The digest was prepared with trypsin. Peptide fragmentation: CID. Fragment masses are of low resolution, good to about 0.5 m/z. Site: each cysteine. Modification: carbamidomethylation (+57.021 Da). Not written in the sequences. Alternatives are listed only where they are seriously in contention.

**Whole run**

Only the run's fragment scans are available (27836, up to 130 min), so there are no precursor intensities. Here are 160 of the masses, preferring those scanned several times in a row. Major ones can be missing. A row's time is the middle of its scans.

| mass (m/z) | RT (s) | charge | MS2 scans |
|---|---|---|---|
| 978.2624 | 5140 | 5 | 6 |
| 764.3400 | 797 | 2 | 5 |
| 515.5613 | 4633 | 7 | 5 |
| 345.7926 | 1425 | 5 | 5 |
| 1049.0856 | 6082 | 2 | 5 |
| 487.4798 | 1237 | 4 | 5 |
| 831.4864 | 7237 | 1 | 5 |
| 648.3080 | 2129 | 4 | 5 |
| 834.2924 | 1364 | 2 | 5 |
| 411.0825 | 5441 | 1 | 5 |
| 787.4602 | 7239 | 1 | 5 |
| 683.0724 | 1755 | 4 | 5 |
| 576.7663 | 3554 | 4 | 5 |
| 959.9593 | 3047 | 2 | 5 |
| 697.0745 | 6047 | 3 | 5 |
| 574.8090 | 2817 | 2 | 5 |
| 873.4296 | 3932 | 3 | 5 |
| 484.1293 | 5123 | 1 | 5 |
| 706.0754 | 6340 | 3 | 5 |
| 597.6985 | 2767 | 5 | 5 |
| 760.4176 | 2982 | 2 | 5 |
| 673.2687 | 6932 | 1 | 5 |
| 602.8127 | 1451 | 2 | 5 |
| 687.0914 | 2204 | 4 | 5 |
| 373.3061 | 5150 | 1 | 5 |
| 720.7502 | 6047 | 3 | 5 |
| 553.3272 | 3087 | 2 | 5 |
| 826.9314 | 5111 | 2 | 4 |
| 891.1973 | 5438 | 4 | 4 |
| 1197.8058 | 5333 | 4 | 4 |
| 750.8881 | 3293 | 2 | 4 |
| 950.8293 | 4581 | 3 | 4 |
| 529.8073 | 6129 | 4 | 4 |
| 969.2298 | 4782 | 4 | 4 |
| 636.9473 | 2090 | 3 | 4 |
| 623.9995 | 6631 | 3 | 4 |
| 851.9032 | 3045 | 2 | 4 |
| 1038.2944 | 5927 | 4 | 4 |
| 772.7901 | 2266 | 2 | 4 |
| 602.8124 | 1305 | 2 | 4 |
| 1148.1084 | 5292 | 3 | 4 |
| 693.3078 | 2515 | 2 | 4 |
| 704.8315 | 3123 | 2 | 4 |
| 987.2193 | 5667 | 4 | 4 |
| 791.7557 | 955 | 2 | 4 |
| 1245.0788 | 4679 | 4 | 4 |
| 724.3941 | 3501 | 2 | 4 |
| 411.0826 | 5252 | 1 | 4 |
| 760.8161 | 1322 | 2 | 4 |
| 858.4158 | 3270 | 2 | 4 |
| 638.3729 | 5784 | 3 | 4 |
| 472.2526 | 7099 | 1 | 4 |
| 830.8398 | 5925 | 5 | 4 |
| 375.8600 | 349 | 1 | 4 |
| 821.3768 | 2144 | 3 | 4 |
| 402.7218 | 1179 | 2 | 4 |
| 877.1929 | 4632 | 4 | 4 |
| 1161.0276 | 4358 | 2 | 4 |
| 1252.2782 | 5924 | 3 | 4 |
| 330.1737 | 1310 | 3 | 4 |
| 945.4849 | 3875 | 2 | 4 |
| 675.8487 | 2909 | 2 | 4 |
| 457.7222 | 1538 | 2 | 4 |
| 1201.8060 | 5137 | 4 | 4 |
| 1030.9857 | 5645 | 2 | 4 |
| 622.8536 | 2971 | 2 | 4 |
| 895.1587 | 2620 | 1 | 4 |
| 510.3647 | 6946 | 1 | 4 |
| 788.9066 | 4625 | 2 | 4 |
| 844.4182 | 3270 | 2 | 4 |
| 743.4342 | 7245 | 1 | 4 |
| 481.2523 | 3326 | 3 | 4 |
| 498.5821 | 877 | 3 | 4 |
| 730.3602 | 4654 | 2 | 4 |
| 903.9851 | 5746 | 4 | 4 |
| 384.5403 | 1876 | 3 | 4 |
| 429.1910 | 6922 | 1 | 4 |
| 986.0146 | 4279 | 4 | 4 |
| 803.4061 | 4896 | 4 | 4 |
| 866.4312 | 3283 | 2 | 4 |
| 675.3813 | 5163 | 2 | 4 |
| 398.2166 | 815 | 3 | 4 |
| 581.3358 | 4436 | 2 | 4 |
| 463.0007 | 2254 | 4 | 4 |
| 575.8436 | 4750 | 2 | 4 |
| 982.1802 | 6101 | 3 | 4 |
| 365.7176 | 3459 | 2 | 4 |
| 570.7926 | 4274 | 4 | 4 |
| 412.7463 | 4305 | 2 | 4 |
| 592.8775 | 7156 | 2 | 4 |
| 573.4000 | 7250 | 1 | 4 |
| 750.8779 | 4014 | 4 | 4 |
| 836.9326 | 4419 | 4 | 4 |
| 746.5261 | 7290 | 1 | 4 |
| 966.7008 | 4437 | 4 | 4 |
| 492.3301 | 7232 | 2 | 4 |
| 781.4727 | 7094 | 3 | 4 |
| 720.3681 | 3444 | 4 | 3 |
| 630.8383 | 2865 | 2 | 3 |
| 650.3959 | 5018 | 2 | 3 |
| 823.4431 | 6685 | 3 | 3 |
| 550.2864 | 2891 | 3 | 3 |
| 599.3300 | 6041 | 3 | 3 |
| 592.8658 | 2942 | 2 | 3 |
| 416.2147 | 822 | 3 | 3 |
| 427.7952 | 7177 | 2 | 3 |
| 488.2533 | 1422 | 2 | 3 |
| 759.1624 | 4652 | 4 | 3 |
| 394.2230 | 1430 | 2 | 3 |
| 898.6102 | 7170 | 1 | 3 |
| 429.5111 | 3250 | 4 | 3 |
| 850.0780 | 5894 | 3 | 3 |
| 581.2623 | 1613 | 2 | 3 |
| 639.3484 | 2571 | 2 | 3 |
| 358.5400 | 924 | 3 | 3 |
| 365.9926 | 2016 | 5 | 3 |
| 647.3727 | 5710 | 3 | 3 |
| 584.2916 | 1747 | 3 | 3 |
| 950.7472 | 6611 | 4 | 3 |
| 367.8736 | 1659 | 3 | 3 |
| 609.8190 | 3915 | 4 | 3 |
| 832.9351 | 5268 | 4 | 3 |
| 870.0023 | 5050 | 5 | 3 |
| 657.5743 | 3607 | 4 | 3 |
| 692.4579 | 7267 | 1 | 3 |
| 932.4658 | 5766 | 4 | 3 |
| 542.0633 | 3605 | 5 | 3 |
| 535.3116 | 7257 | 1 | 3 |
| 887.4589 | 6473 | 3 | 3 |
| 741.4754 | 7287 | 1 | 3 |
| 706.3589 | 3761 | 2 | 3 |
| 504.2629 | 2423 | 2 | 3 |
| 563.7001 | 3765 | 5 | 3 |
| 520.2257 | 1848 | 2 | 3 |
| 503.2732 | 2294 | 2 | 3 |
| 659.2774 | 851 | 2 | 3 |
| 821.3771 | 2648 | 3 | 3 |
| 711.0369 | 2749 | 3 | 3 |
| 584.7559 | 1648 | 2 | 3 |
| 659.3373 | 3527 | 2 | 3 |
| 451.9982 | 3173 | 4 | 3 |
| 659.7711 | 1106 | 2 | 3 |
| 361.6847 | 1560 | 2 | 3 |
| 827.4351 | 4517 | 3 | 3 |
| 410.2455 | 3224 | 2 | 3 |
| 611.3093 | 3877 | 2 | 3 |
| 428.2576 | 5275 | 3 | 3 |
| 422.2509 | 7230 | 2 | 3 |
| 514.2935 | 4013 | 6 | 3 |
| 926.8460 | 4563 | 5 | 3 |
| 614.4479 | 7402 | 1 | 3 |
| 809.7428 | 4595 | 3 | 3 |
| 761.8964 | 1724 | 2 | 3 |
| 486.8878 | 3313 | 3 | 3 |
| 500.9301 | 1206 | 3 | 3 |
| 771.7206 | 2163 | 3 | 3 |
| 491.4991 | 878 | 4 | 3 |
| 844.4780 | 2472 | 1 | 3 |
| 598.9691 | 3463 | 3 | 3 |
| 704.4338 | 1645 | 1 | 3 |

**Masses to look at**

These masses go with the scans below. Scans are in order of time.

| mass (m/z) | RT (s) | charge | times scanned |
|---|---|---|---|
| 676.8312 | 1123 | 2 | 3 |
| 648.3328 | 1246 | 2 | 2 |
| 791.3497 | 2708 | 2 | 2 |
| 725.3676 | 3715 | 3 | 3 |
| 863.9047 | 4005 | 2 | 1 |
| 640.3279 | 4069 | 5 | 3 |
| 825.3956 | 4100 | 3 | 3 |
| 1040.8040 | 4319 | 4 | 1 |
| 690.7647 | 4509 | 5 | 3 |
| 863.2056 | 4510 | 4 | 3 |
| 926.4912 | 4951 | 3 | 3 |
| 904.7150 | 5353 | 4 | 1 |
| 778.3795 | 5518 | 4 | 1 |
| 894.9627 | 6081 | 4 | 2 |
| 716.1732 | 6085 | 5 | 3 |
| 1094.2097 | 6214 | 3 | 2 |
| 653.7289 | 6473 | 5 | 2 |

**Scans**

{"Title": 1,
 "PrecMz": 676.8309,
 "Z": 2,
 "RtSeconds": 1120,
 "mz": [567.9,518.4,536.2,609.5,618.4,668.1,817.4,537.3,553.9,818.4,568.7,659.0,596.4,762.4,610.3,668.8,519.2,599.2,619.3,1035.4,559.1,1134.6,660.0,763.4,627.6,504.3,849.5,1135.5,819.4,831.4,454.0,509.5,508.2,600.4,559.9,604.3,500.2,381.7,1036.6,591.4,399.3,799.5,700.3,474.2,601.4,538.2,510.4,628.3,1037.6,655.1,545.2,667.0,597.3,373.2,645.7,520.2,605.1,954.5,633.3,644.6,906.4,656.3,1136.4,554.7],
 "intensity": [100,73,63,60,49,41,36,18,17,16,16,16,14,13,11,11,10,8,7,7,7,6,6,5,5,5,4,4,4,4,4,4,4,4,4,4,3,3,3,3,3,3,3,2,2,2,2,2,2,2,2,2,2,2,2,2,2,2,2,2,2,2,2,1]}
Identified fragments:
399.3 b3
504.3 y5
508.2 a4
518.4 b9++ or b4-H2O
536.2 b4
537.3 b4 M+1
567.9 b10++
591.4 y6
618.4 b11++
633.3 b5
668.1 p-H2O++
762.4 b6
763.4 b6 M+1
817.4 y8
818.4 y8 M+1
831.4 b7-H2O
849.5 b7
906.4 b8
1035.4 b9
1036.6 b9 M+1
1134.6 b10
1135.5 b10 M+1
Candidates:
- RQNHPESGEVTV, confident, 99%

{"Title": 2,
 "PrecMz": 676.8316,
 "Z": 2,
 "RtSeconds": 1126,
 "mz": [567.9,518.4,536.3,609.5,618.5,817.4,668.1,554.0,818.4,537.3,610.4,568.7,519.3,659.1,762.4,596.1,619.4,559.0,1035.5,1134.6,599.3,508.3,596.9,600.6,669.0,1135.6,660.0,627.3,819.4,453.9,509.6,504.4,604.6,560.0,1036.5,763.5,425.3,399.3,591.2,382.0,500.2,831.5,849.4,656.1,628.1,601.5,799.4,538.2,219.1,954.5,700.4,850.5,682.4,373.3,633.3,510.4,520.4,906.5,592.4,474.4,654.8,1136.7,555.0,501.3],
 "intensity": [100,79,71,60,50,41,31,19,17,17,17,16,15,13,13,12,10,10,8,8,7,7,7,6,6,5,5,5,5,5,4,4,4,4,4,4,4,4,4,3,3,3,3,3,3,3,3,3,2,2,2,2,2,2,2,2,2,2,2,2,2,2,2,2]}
Same precursor as scan 1 and at about the same time. Recurring here: scan 1's b7, b8, b9, b10, b10++, b11++, y5 and y8.
Identified fragments:
219.1 y2
399.3 b3
504.4 y5
508.3 a4
518.4 b9++ or b4-H2O
536.3 b4
537.3 b4 M+1
567.9 b10++
618.5 b11++
633.3 b5
668.1 p-H2O++
762.4 b6
763.5 b6 M+1
799.4 y8-H2O
817.4 y8
818.4 y8 M+1
831.5 b7-H2O
849.4 b7
850.5 b7 M+1
906.5 b8
954.5 y9
1035.5 b9
1036.5 b9 M+1
1134.6 b10
1135.6 b10 M+1
Candidates:
- RQNHPESGEVTV, confident, 99%

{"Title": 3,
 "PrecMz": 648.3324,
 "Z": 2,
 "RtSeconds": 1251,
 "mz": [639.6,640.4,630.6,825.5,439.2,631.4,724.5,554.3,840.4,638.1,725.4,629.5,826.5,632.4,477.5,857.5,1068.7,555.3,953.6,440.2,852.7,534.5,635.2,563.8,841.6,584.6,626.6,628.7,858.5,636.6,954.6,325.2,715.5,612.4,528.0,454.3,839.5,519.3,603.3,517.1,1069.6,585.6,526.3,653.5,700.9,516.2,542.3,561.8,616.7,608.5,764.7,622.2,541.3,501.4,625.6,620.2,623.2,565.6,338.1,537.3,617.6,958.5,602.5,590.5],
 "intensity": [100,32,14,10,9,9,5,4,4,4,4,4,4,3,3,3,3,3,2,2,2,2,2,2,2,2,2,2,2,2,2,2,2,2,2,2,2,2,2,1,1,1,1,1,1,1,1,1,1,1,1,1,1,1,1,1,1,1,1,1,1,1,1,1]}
Identified fragments:
439.2 y3
440.2 y3 M+1
477.5 y8++
584.6 y10++
639.6 p-H2O++
825.5 y7
826.5 y7 M+1
840.4 b8-NH3
841.6 b8-NH3 M+1
857.5 b8
858.5 b8 M+1
953.6 y8
1068.7 y9
1069.6 y9 M+1
Candidates:
- QVDKTAVDTYR, confident, 99%

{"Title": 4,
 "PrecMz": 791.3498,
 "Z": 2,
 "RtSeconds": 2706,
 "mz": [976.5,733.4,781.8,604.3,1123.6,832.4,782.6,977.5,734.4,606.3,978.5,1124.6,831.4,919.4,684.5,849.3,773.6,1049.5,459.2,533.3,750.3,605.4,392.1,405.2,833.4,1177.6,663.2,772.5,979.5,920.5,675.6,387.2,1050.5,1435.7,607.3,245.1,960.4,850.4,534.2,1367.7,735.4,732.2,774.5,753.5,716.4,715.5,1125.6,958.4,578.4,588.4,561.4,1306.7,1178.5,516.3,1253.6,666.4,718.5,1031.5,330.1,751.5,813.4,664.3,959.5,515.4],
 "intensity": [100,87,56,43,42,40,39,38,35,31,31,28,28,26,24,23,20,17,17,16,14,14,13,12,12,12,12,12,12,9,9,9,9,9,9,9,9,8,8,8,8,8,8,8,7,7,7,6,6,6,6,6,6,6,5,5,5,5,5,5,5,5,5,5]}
Identified fragments:
330.1 b3
387.2 y3-H2O
405.2 y3
459.2 b4
515.4 y4-H2O
516.3 y4-NH3
533.3 y4
578.4 a5
588.4 b5-H2O
604.3 y5
605.4 y5 M+1
606.3 b5
607.3 b5 M+1
663.2 b6
664.3 b6 M+1
675.6 y12-H2O++
684.5 y12++
715.5 y6-H2O
716.4 y6-NH3
732.2 b7-H2O
733.4 y6
734.4 y6 M+1
750.3 b7
751.5 b7 M+1
831.4 b8-H2O
832.4 y7
833.4 y7 M+1
849.3 b8
850.4 b8 M+1
919.4 y8
920.5 y8 M+1
958.4 y9-H2O
960.4 b9-H2O
976.5 y9
977.5 y9 M+1
1031.5 b10-H2O
1049.5 b10
1050.5 b10 M+1
1123.6 y10
1124.6 y10 M+1
1177.6 b11
1178.5 b11 M+1
1306.7 b12
1367.7 y12
1435.7 b13
Candidates:
- DVDEFGSVEAQEEK, confident, 99%

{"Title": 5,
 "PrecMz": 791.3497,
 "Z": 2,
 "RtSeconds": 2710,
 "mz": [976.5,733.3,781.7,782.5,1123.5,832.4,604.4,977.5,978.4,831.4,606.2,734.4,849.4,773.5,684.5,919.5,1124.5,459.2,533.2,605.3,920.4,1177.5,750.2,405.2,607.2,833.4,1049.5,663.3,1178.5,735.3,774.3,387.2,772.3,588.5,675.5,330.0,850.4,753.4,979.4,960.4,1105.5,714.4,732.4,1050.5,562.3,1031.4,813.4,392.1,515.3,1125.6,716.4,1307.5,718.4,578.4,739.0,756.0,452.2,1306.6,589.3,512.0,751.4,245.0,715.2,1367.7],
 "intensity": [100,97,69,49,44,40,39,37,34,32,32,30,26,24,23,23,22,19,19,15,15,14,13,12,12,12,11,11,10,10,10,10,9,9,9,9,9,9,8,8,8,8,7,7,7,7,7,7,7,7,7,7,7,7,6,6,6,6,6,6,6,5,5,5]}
Same precursor as scan 4 and at about the same time. Shared peaks include scan 4's y5, y6, y7, y8, y9, y10, y12 and y12++.
Identified fragments:
330.0 b3
387.2 y3-H2O
405.2 y3
459.2 b4
515.3 y4-H2O
533.2 y4
562.3 y10++
578.4 a5
604.4 y5
605.3 y5 M+1
606.2 b5
607.2 b5 M+1
663.3 b6
675.5 y12-H2O++
684.5 y12++
716.4 y6-NH3
732.4 b7-H2O
733.3 y6
734.4 y6 M+1
750.2 b7
751.4 b7 M+1
831.4 b8-H2O
832.4 y7
833.4 y7 M+1
849.4 b8
850.4 b8 M+1
919.5 y8
920.4 y8 M+1
960.4 b9-H2O
976.5 y9
977.5 y9 M+1
1031.4 b10-H2O
1049.5 b10
1050.5 b10 M+1
1105.5 y10-H2O
1123.5 y10
1124.5 y10 M+1
1177.5 b11
1178.5 b11 M+1
1306.6 b12
1367.7 y12
Candidates:
- DVDEFGSVEAQEEK, confident, 99%

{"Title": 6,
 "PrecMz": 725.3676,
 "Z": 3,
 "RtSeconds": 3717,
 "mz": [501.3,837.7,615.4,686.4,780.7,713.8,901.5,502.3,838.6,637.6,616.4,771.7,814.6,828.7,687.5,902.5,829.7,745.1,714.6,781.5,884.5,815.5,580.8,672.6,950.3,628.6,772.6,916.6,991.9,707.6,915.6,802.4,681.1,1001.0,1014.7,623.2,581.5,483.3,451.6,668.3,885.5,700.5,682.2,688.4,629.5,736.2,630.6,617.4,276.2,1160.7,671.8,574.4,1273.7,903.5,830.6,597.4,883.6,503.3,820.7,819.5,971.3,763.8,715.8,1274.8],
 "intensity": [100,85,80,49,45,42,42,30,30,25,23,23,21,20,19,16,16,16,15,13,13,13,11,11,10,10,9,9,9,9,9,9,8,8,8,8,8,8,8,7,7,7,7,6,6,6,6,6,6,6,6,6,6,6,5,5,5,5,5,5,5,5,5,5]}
Identified fragments:
276.2 y2
483.3 y4-H2O
501.3 y4
502.3 y4 M+1
574.4 b6
580.8 b11++
597.4 y5-H2O
615.4 y5
616.4 y5 M+1
628.6 b12-H2O++
637.6 b12++
681.1 b13++
686.4 y6
687.5 y6 M+1
745.1 b14++
771.7 b15-H2O++
780.7 b15++
802.4 b8
814.6 y7
815.5 y7 M+1
828.7 b16-H2O++
837.7 b16++
883.6 y8-H2O
884.5 y8-NH3
885.5 y8-NH3 M+1
901.5 y8
902.5 y8 M+1
915.6 b9
950.3 b18++
1014.7 y9
1160.7 b11
1273.7 b12
1274.8 b12 M+1
Candidates:
- SKAASEEVINMLSQANPQTR, confident, 99%

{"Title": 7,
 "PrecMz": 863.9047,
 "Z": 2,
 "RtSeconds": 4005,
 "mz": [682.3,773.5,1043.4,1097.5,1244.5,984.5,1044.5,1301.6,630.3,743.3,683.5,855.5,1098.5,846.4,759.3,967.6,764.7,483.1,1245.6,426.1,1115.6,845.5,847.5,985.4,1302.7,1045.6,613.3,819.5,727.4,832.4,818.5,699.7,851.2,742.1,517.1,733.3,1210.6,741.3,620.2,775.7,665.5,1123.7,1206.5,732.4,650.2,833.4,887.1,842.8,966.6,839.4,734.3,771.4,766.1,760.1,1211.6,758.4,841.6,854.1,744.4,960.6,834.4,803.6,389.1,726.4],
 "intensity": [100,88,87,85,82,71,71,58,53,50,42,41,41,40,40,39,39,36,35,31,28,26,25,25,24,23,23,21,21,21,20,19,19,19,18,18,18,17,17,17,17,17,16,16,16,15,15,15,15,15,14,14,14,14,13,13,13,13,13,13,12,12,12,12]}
Identified fragments:
389.1 b3
426.1 y3
483.1 y4
517.1 b4
613.3 b5-NH3
630.3 b5
726.4 b6-NH3
727.4 y6
743.3 b6
744.4 b6 M+1
773.5 b13++
855.5 y7
984.5 y8
985.4 y8 M+1
1097.5 y9
1098.5 y9 M+1
1115.6 b9
1210.6 y10
1211.6 y10 M+1
1244.5 b10
1245.6 b10 M+1
1301.6 b11
1302.7 b11 M+1
Candidates:
- CVEQIIEKDEGPFY, confident, 99%

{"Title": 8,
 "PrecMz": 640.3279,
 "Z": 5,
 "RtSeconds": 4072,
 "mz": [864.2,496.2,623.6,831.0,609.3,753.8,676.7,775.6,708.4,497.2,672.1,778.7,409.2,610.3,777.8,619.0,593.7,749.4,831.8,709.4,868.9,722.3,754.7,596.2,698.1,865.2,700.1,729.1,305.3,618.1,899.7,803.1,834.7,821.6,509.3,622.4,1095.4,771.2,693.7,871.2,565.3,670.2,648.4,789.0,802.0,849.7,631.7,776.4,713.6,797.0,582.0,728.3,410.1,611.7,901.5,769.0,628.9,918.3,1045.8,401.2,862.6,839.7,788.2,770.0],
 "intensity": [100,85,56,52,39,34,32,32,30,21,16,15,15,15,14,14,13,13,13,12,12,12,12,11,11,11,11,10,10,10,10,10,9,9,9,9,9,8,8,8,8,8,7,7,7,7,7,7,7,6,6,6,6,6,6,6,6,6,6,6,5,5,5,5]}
Identified fragments:
401.2 b4
409.2 y3
496.2 y4
497.2 y4 M+1
609.3 y5
610.3 y5 M+1
708.4 y6
709.4 y6 M+1
789.0 y14++
831.0 b23+++
864.2 b24+++
Candidates:
- VSDVDEFGSVEAQEEKKRSGAIQVLSSFR, fairly confident, 90%

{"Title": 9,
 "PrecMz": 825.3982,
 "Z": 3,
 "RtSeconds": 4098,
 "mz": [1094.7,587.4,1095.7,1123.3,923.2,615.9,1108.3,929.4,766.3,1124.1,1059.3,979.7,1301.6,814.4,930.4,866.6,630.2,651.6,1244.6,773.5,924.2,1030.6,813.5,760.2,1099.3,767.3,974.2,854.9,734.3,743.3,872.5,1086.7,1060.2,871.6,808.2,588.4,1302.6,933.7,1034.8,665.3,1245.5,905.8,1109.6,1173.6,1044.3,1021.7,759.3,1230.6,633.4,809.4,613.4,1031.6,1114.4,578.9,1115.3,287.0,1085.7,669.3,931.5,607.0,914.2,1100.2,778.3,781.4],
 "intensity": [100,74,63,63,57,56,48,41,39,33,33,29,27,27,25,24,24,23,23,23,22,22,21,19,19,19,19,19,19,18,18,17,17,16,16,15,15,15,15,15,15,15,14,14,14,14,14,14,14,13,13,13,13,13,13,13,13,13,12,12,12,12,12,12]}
Relative to scan 7, this peptide measures about 747.38 Da heavier. The peaks in common include that scan's b6, b10, b11 and b13++. Moved by the same mass: that scan's y3 to 1173.6 (y11 here), y4 to 1230.6 (y12 here).
Identified fragments:
287.0 y3
587.4 y11++
615.9 y12++
651.6 b11++
665.3 y7
743.3 b6
766.3 y8
767.3 y8 M+1
773.5 b13++
854.9 b14++
866.6 y16++
872.5 b7
923.2 y17++
929.4 y9
930.4 y9 M+1
974.2 b16++
979.7 y18++
1030.6 b17++
1059.3 b18++
1085.7 b19-H2O++
1094.7 b19++
1108.3 y20++
1123.3 b20++
1173.6 y11
1230.6 y12
1244.6 b10
1245.5 b10 M+1
1301.6 b11
1302.6 b11 M+1
Candidates:
- CVEQIIEKDEGPFYTHLGAGPN, fairly confident, 90%

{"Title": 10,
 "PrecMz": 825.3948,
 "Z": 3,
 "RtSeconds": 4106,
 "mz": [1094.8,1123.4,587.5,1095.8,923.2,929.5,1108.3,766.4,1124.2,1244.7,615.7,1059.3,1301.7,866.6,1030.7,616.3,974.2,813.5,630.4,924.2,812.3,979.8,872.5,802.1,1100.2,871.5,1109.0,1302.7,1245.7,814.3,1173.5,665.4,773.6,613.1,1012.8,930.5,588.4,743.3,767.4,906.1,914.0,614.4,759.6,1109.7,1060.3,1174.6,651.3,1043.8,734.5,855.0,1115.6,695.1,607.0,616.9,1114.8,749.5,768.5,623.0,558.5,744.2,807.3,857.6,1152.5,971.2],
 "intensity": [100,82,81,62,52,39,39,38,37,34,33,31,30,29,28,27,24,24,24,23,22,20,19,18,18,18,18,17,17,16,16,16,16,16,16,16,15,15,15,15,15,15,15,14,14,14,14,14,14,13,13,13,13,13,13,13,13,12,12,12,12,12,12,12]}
Same precursor as scan 9 and at about the same time. Recurring here: that scan's y8, y9, y11, y11++, y16++, y17++, y18++ and y20++.
Identified fragments:
558.5 b9++
587.5 y11++
615.7 y12++ or y17+++
623.0 b10++
630.4 b5
651.3 b11++
665.4 y7
766.4 y8
767.4 y8 M+1
773.6 b13++
802.1 y15++
855.0 b14++
866.6 y16++
872.5 b7
923.2 y17++
929.5 y9
930.5 y9 M+1
974.2 b16++
979.8 y18++
1030.7 b17++
1043.8 y19++
1059.3 b18++
1094.8 b19++
1108.3 y20++
1115.6 b9
1123.4 b20++
1173.5 y11
1174.6 y11 M+1
1244.7 b10
1245.7 b10 M+1
1301.7 b11
1302.7 b11 M+1
Candidates:
- CVEQIIEKDEGPFYTHLGAGPN, confident, 99%

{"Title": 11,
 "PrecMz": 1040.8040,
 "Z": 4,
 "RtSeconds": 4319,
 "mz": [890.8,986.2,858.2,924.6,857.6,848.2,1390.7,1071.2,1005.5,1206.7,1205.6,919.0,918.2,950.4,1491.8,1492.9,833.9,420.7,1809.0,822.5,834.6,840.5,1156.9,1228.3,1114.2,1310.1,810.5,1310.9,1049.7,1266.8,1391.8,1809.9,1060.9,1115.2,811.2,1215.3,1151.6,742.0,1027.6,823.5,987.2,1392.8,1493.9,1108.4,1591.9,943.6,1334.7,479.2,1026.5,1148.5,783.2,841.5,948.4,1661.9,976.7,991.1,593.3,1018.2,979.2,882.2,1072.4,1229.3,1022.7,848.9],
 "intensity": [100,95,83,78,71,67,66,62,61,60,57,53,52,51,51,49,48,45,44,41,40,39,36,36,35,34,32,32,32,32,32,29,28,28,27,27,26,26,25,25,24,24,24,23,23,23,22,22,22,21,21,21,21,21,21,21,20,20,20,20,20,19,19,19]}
Identified fragments:
420.7 b7++
479.2 y4
742.0 b13++
810.5 b22+++
822.5 y7
823.5 y7 M+1
833.9 b23+++
840.5 b7
841.5 b7 M+1
848.2 b15++
857.6 b24+++
890.8 b25+++
924.6 y18++ or b26+++
943.6 b27+++
950.4 y8
986.2 b28+++
1049.7 y9
1071.2 b31+++
1156.9 b33+++ or b21++
1205.6 y11
1228.3 b35+++
1390.7 y13
1391.8 y13 M+1
1491.8 y14
1492.9 y14 M+1
1661.9 y16
Candidates:
- ARLDRLDEPSSNKVLPITIHGDAAVTGQGVVQETLNMSK, fairly confident, 90%

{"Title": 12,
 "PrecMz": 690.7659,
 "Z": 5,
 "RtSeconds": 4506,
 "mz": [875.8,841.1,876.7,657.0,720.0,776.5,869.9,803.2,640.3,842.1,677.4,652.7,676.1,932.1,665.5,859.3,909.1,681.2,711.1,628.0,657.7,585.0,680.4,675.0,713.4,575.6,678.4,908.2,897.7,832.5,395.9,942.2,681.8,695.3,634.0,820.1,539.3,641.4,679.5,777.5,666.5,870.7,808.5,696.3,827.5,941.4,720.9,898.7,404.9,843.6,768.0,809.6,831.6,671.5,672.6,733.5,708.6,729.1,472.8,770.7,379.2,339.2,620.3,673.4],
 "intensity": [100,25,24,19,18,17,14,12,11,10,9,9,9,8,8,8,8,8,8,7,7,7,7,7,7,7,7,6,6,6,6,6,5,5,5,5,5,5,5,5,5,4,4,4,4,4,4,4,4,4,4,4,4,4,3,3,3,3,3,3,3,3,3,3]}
Identified fragments:
379.2 y3
539.3 y4
640.3 y5
641.4 y5 M+1
713.4 b6
720.0 y12++
776.5 y13++
841.1 y14++
875.8 y23+++
Candidates:
- QLLEQTLPAIKHGNILEIAQRENEATCFGR, confident, 99%

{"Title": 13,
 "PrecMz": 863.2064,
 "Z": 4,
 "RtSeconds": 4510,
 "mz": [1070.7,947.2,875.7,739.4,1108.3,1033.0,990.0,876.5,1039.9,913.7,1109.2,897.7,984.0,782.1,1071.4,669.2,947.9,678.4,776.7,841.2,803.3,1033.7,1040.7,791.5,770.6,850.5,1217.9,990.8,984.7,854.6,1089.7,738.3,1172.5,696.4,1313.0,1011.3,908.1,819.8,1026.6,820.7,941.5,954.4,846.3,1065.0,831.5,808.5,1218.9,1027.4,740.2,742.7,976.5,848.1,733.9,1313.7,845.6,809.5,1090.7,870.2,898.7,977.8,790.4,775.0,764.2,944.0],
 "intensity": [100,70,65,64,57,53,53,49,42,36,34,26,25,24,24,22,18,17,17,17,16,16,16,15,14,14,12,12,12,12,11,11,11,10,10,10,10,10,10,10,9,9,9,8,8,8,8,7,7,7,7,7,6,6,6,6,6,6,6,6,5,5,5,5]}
Identified fragments:
696.4 b6-NH3
739.4 y19+++
808.5 b7-H2O
841.2 y14++
875.7 y23+++
897.7 y15++
947.2 y25+++
954.4 y8
976.5 b9-H2O
990.0 y26+++
1011.3 y17++
1033.0 y27+++ or b19-H2O++
1039.9 y18++
1070.7 y28+++
1089.7 b10-H2O
1108.3 y19++
1172.5 y20++
1313.0 y23++
Candidates:
- QLLEQTLPAIKHGNILEIAQRENEATCFGR, confident, 99%

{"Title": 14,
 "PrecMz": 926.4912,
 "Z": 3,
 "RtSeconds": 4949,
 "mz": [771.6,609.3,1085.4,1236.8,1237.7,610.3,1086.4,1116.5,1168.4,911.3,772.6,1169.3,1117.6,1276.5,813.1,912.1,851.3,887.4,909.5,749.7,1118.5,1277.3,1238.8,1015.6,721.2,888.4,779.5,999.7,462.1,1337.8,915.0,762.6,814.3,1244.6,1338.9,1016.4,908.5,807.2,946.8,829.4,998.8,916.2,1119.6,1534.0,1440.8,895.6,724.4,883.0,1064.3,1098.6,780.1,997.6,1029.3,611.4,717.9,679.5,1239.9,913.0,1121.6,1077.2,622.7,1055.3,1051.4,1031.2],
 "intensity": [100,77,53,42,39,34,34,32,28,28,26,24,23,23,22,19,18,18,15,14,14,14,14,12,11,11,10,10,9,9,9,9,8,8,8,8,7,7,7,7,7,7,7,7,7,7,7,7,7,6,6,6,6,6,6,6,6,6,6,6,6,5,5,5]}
Identified fragments: none
Candidates: not identified

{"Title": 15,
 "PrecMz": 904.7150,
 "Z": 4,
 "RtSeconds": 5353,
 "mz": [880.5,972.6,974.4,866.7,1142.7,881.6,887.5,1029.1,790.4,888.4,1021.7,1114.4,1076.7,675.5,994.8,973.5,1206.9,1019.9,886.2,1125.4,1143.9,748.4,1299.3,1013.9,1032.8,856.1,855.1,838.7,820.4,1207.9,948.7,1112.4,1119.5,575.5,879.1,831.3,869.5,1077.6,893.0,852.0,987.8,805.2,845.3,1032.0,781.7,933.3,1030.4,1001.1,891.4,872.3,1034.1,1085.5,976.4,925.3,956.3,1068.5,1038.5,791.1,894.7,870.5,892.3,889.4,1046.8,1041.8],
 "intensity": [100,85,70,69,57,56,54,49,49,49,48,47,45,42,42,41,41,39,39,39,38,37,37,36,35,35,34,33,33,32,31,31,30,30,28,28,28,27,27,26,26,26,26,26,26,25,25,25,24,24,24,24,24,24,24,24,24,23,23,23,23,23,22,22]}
Identified fragments:
575.5 y9++
675.5 y5
748.4 b6
790.4 y6
852.0 y14++
866.7 y25+++
972.6 y17++
994.8 y29+++
1029.1 y18++
1038.5 y30+++
1076.7 b22++ or b10
1114.4 y20++ or b32+++
1125.4 y32+++ or b23-H2O++
1142.7 y21++
1206.9 y23++
1299.3 y25++
Candidates:
- NKFNMLASIGQGAGGLLLAGHTDTVPFDDGRWTR, fairly confident, 90%

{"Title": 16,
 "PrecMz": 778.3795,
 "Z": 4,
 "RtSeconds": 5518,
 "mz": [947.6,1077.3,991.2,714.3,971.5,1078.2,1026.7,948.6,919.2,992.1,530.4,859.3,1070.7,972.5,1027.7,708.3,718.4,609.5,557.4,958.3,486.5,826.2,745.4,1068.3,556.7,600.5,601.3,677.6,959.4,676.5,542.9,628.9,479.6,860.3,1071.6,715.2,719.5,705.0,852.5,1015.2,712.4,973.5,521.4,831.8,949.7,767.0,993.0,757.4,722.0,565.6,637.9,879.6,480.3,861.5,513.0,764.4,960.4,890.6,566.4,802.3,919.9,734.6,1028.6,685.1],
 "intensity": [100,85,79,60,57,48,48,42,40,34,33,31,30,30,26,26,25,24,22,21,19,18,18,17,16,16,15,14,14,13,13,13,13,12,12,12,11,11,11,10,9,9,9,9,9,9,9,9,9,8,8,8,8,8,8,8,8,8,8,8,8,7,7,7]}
Identified fragments:
530.4 b4 or b11++
609.5 b13++
637.9 b14++
685.1 y18+++
745.4 b7
802.3 b8
826.2 y13++
859.3 b9
860.3 b9 M+1
879.6 b19++
890.6 y14++
919.2 y15++
947.6 y16++
991.2 y17++
1026.7 y18++
1077.3 y19++
Candidates:
- HFMNASGGGVTASGGEAILQAEFVRDWFR, confident, 99%

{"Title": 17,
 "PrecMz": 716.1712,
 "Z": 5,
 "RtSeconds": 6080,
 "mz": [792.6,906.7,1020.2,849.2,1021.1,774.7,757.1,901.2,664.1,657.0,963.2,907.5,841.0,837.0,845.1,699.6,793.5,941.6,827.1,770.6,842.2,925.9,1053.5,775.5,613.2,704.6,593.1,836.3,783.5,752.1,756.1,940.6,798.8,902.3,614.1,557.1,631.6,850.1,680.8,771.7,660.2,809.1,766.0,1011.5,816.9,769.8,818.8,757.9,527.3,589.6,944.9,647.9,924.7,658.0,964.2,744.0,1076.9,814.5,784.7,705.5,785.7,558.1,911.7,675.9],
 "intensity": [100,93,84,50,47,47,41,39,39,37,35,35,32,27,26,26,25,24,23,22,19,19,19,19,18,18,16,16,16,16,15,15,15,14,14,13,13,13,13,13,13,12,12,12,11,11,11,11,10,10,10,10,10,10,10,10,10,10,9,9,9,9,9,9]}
Identified fragments:
657.0 b12++
757.1 y13++
827.1 b15++
849.2 y15++
906.7 y16++
940.6 b9
963.2 y17++
1020.2 y18++
1053.5 b10
Candidates:
- SLIAGHMTEIMQLLNLDLADDSLMETPHRIAK, fairly confident, 90%

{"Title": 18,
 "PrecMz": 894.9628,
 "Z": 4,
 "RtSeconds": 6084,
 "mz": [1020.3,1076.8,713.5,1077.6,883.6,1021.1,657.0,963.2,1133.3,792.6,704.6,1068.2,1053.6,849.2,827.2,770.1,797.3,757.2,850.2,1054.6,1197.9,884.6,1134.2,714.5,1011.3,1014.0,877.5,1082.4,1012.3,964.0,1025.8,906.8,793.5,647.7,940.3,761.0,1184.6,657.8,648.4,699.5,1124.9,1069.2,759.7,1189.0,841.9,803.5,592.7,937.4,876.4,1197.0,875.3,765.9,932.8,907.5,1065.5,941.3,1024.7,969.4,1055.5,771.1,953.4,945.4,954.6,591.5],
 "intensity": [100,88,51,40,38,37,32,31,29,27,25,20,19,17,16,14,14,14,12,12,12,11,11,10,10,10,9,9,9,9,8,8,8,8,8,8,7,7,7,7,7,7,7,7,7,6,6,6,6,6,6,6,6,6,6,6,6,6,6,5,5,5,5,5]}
Same neutral mass as scan 17, in a different charge state and at about the same time. Recurring here: scan 17's b9, b10, b12++, b15++, y15++, y16++, y17++ and y18++.
Identified fragments:
657.0 b12++
713.5 b13++
770.1 b14++
792.6 y14++ or y21-H2O+++
827.2 b15++
849.2 y15++
883.6 b16++
906.8 y16++
940.3 b9
963.2 y17++
1020.3 y18++
1053.6 b10
1054.6 b10 M+1
1076.8 y19++
1133.3 y20++
1184.6 b11
1197.0 y21++
Candidates:
- SLIAGHMTEIMQLLNLDLADDSLMETPHRIAK, fairly confident, 90%

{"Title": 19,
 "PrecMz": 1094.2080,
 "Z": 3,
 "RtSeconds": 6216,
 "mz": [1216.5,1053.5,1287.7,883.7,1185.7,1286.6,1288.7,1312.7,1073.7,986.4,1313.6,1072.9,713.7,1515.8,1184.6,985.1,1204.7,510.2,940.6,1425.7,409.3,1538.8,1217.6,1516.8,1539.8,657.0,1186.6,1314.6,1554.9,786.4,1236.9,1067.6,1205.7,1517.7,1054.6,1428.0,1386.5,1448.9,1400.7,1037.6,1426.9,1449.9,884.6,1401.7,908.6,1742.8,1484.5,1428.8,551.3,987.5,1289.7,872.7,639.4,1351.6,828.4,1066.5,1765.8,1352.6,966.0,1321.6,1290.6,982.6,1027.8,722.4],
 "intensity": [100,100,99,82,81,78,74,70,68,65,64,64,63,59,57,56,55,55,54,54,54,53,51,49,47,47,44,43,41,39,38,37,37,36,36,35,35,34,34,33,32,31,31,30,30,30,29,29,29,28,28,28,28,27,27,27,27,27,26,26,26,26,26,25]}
Compared with scan 18, this peptide measures about 296.22 Da lighter. Recurring here: scan 18's b10, b11 and b16++. Shifted by that mass, divided by the ion's charge: scan 18's y20++ to 985.1 (y17++ here).
Identified fragments:
409.3 y3
510.2 y4
551.3 y9++ or a6
639.4 y5
657.0 b12++ or y17+++
786.4 y6
883.7 b16++
985.1 y17++
986.4 y8
987.5 y8 M+1
1027.8 y27+++
1053.5 b10
1054.6 b10 M+1
1184.6 b11
1216.5 y10
1217.6 y10 M+1
1287.7 y11
1288.7 y11 M+1
1312.7 b12
1313.6 b12 M+1
1321.6 b24++
1351.6 y23++
1386.5 b25++
1400.7 y12
1401.7 y12 M+1
1425.7 b13
1426.9 b13 M+1
1448.9 y25++
1484.5 y26++
1515.8 y13
1516.8 y13 M+1
1538.8 b14
1539.8 b14 M+1
1742.8 y15
1765.8 b16
Candidates:
- SLIAGHMTEIMQLLNLDLADDSLM(ox)ETPHR, confident, 99%

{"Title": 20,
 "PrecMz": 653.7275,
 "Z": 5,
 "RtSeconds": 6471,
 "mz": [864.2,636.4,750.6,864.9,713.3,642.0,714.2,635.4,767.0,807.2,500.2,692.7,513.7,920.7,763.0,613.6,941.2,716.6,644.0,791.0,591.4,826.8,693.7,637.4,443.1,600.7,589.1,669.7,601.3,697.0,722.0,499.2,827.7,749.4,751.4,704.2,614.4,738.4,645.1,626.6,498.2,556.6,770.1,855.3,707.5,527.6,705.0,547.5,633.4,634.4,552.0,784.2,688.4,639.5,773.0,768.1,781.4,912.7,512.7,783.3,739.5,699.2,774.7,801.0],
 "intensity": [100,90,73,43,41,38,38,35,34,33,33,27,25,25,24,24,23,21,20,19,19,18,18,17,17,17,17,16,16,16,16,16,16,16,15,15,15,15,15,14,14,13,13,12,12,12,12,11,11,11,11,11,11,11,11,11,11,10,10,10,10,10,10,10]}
Relative to scan 17, this peptide measures about 312.22 Da lighter. Moved by the same mass, divided by the ion's charge: that scan's y16++ to 750.6 (y13++ here), y17++ to 807.2 (y14++ here), y18++ to 864.2 (y15++ here).
Identified fragments:
636.4 y11++
639.5 y5
713.3 b13++
750.6 y13++
807.2 y14++
864.2 y15++
920.7 y16++
941.2 b17++
Candidates:
- SLIAGHMTEIMQLLNLDLADDSLMETPHR, fairly confident, 90%

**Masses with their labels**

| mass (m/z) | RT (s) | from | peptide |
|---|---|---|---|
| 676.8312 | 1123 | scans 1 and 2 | RQNHPESGEVTV |
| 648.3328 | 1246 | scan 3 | QVDKTAVDTYR |
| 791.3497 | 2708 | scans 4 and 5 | DVDEFGSVEAQEEK |
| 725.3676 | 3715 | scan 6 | SKAASEEVINMLSQANPQTR |
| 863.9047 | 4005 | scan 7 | CVEQIIEKDEGPFY |
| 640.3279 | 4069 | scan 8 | VSDVDEFGSVEAQEEKKRSGAIQVLSSFR |
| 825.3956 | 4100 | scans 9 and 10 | CVEQIIEKDEGPFYTHLGAGPN |
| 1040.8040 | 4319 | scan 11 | ARLDRLDEPSSNKVLPITIHGDAAVTGQGVVQETLNMSK |
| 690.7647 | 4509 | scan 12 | QLLEQTLPAIKHGNILEIAQRENEATCFGR |
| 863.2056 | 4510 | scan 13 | QLLEQTLPAIKHGNILEIAQRENEATCFGR |
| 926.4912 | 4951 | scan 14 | no label |
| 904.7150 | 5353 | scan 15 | NKFNMLASIGQGAGGLLLAGHTDTVPFDDGRWTR |
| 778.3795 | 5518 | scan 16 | HFMNASGGGVTASGGEAILQAEFVRDWFR |
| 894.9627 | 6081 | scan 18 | SLIAGHMTEIMQLLNLDLADDSLMETPHRIAK |
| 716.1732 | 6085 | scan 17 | SLIAGHMTEIMQLLNLDLADDSLMETPHRIAK |
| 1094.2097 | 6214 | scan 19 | SLIAGHMTEIMQLLNLDLADDSLM(ox)ETPHR |
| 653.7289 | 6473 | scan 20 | SLIAGHMTEIMQLLNLDLADDSLMETPHR |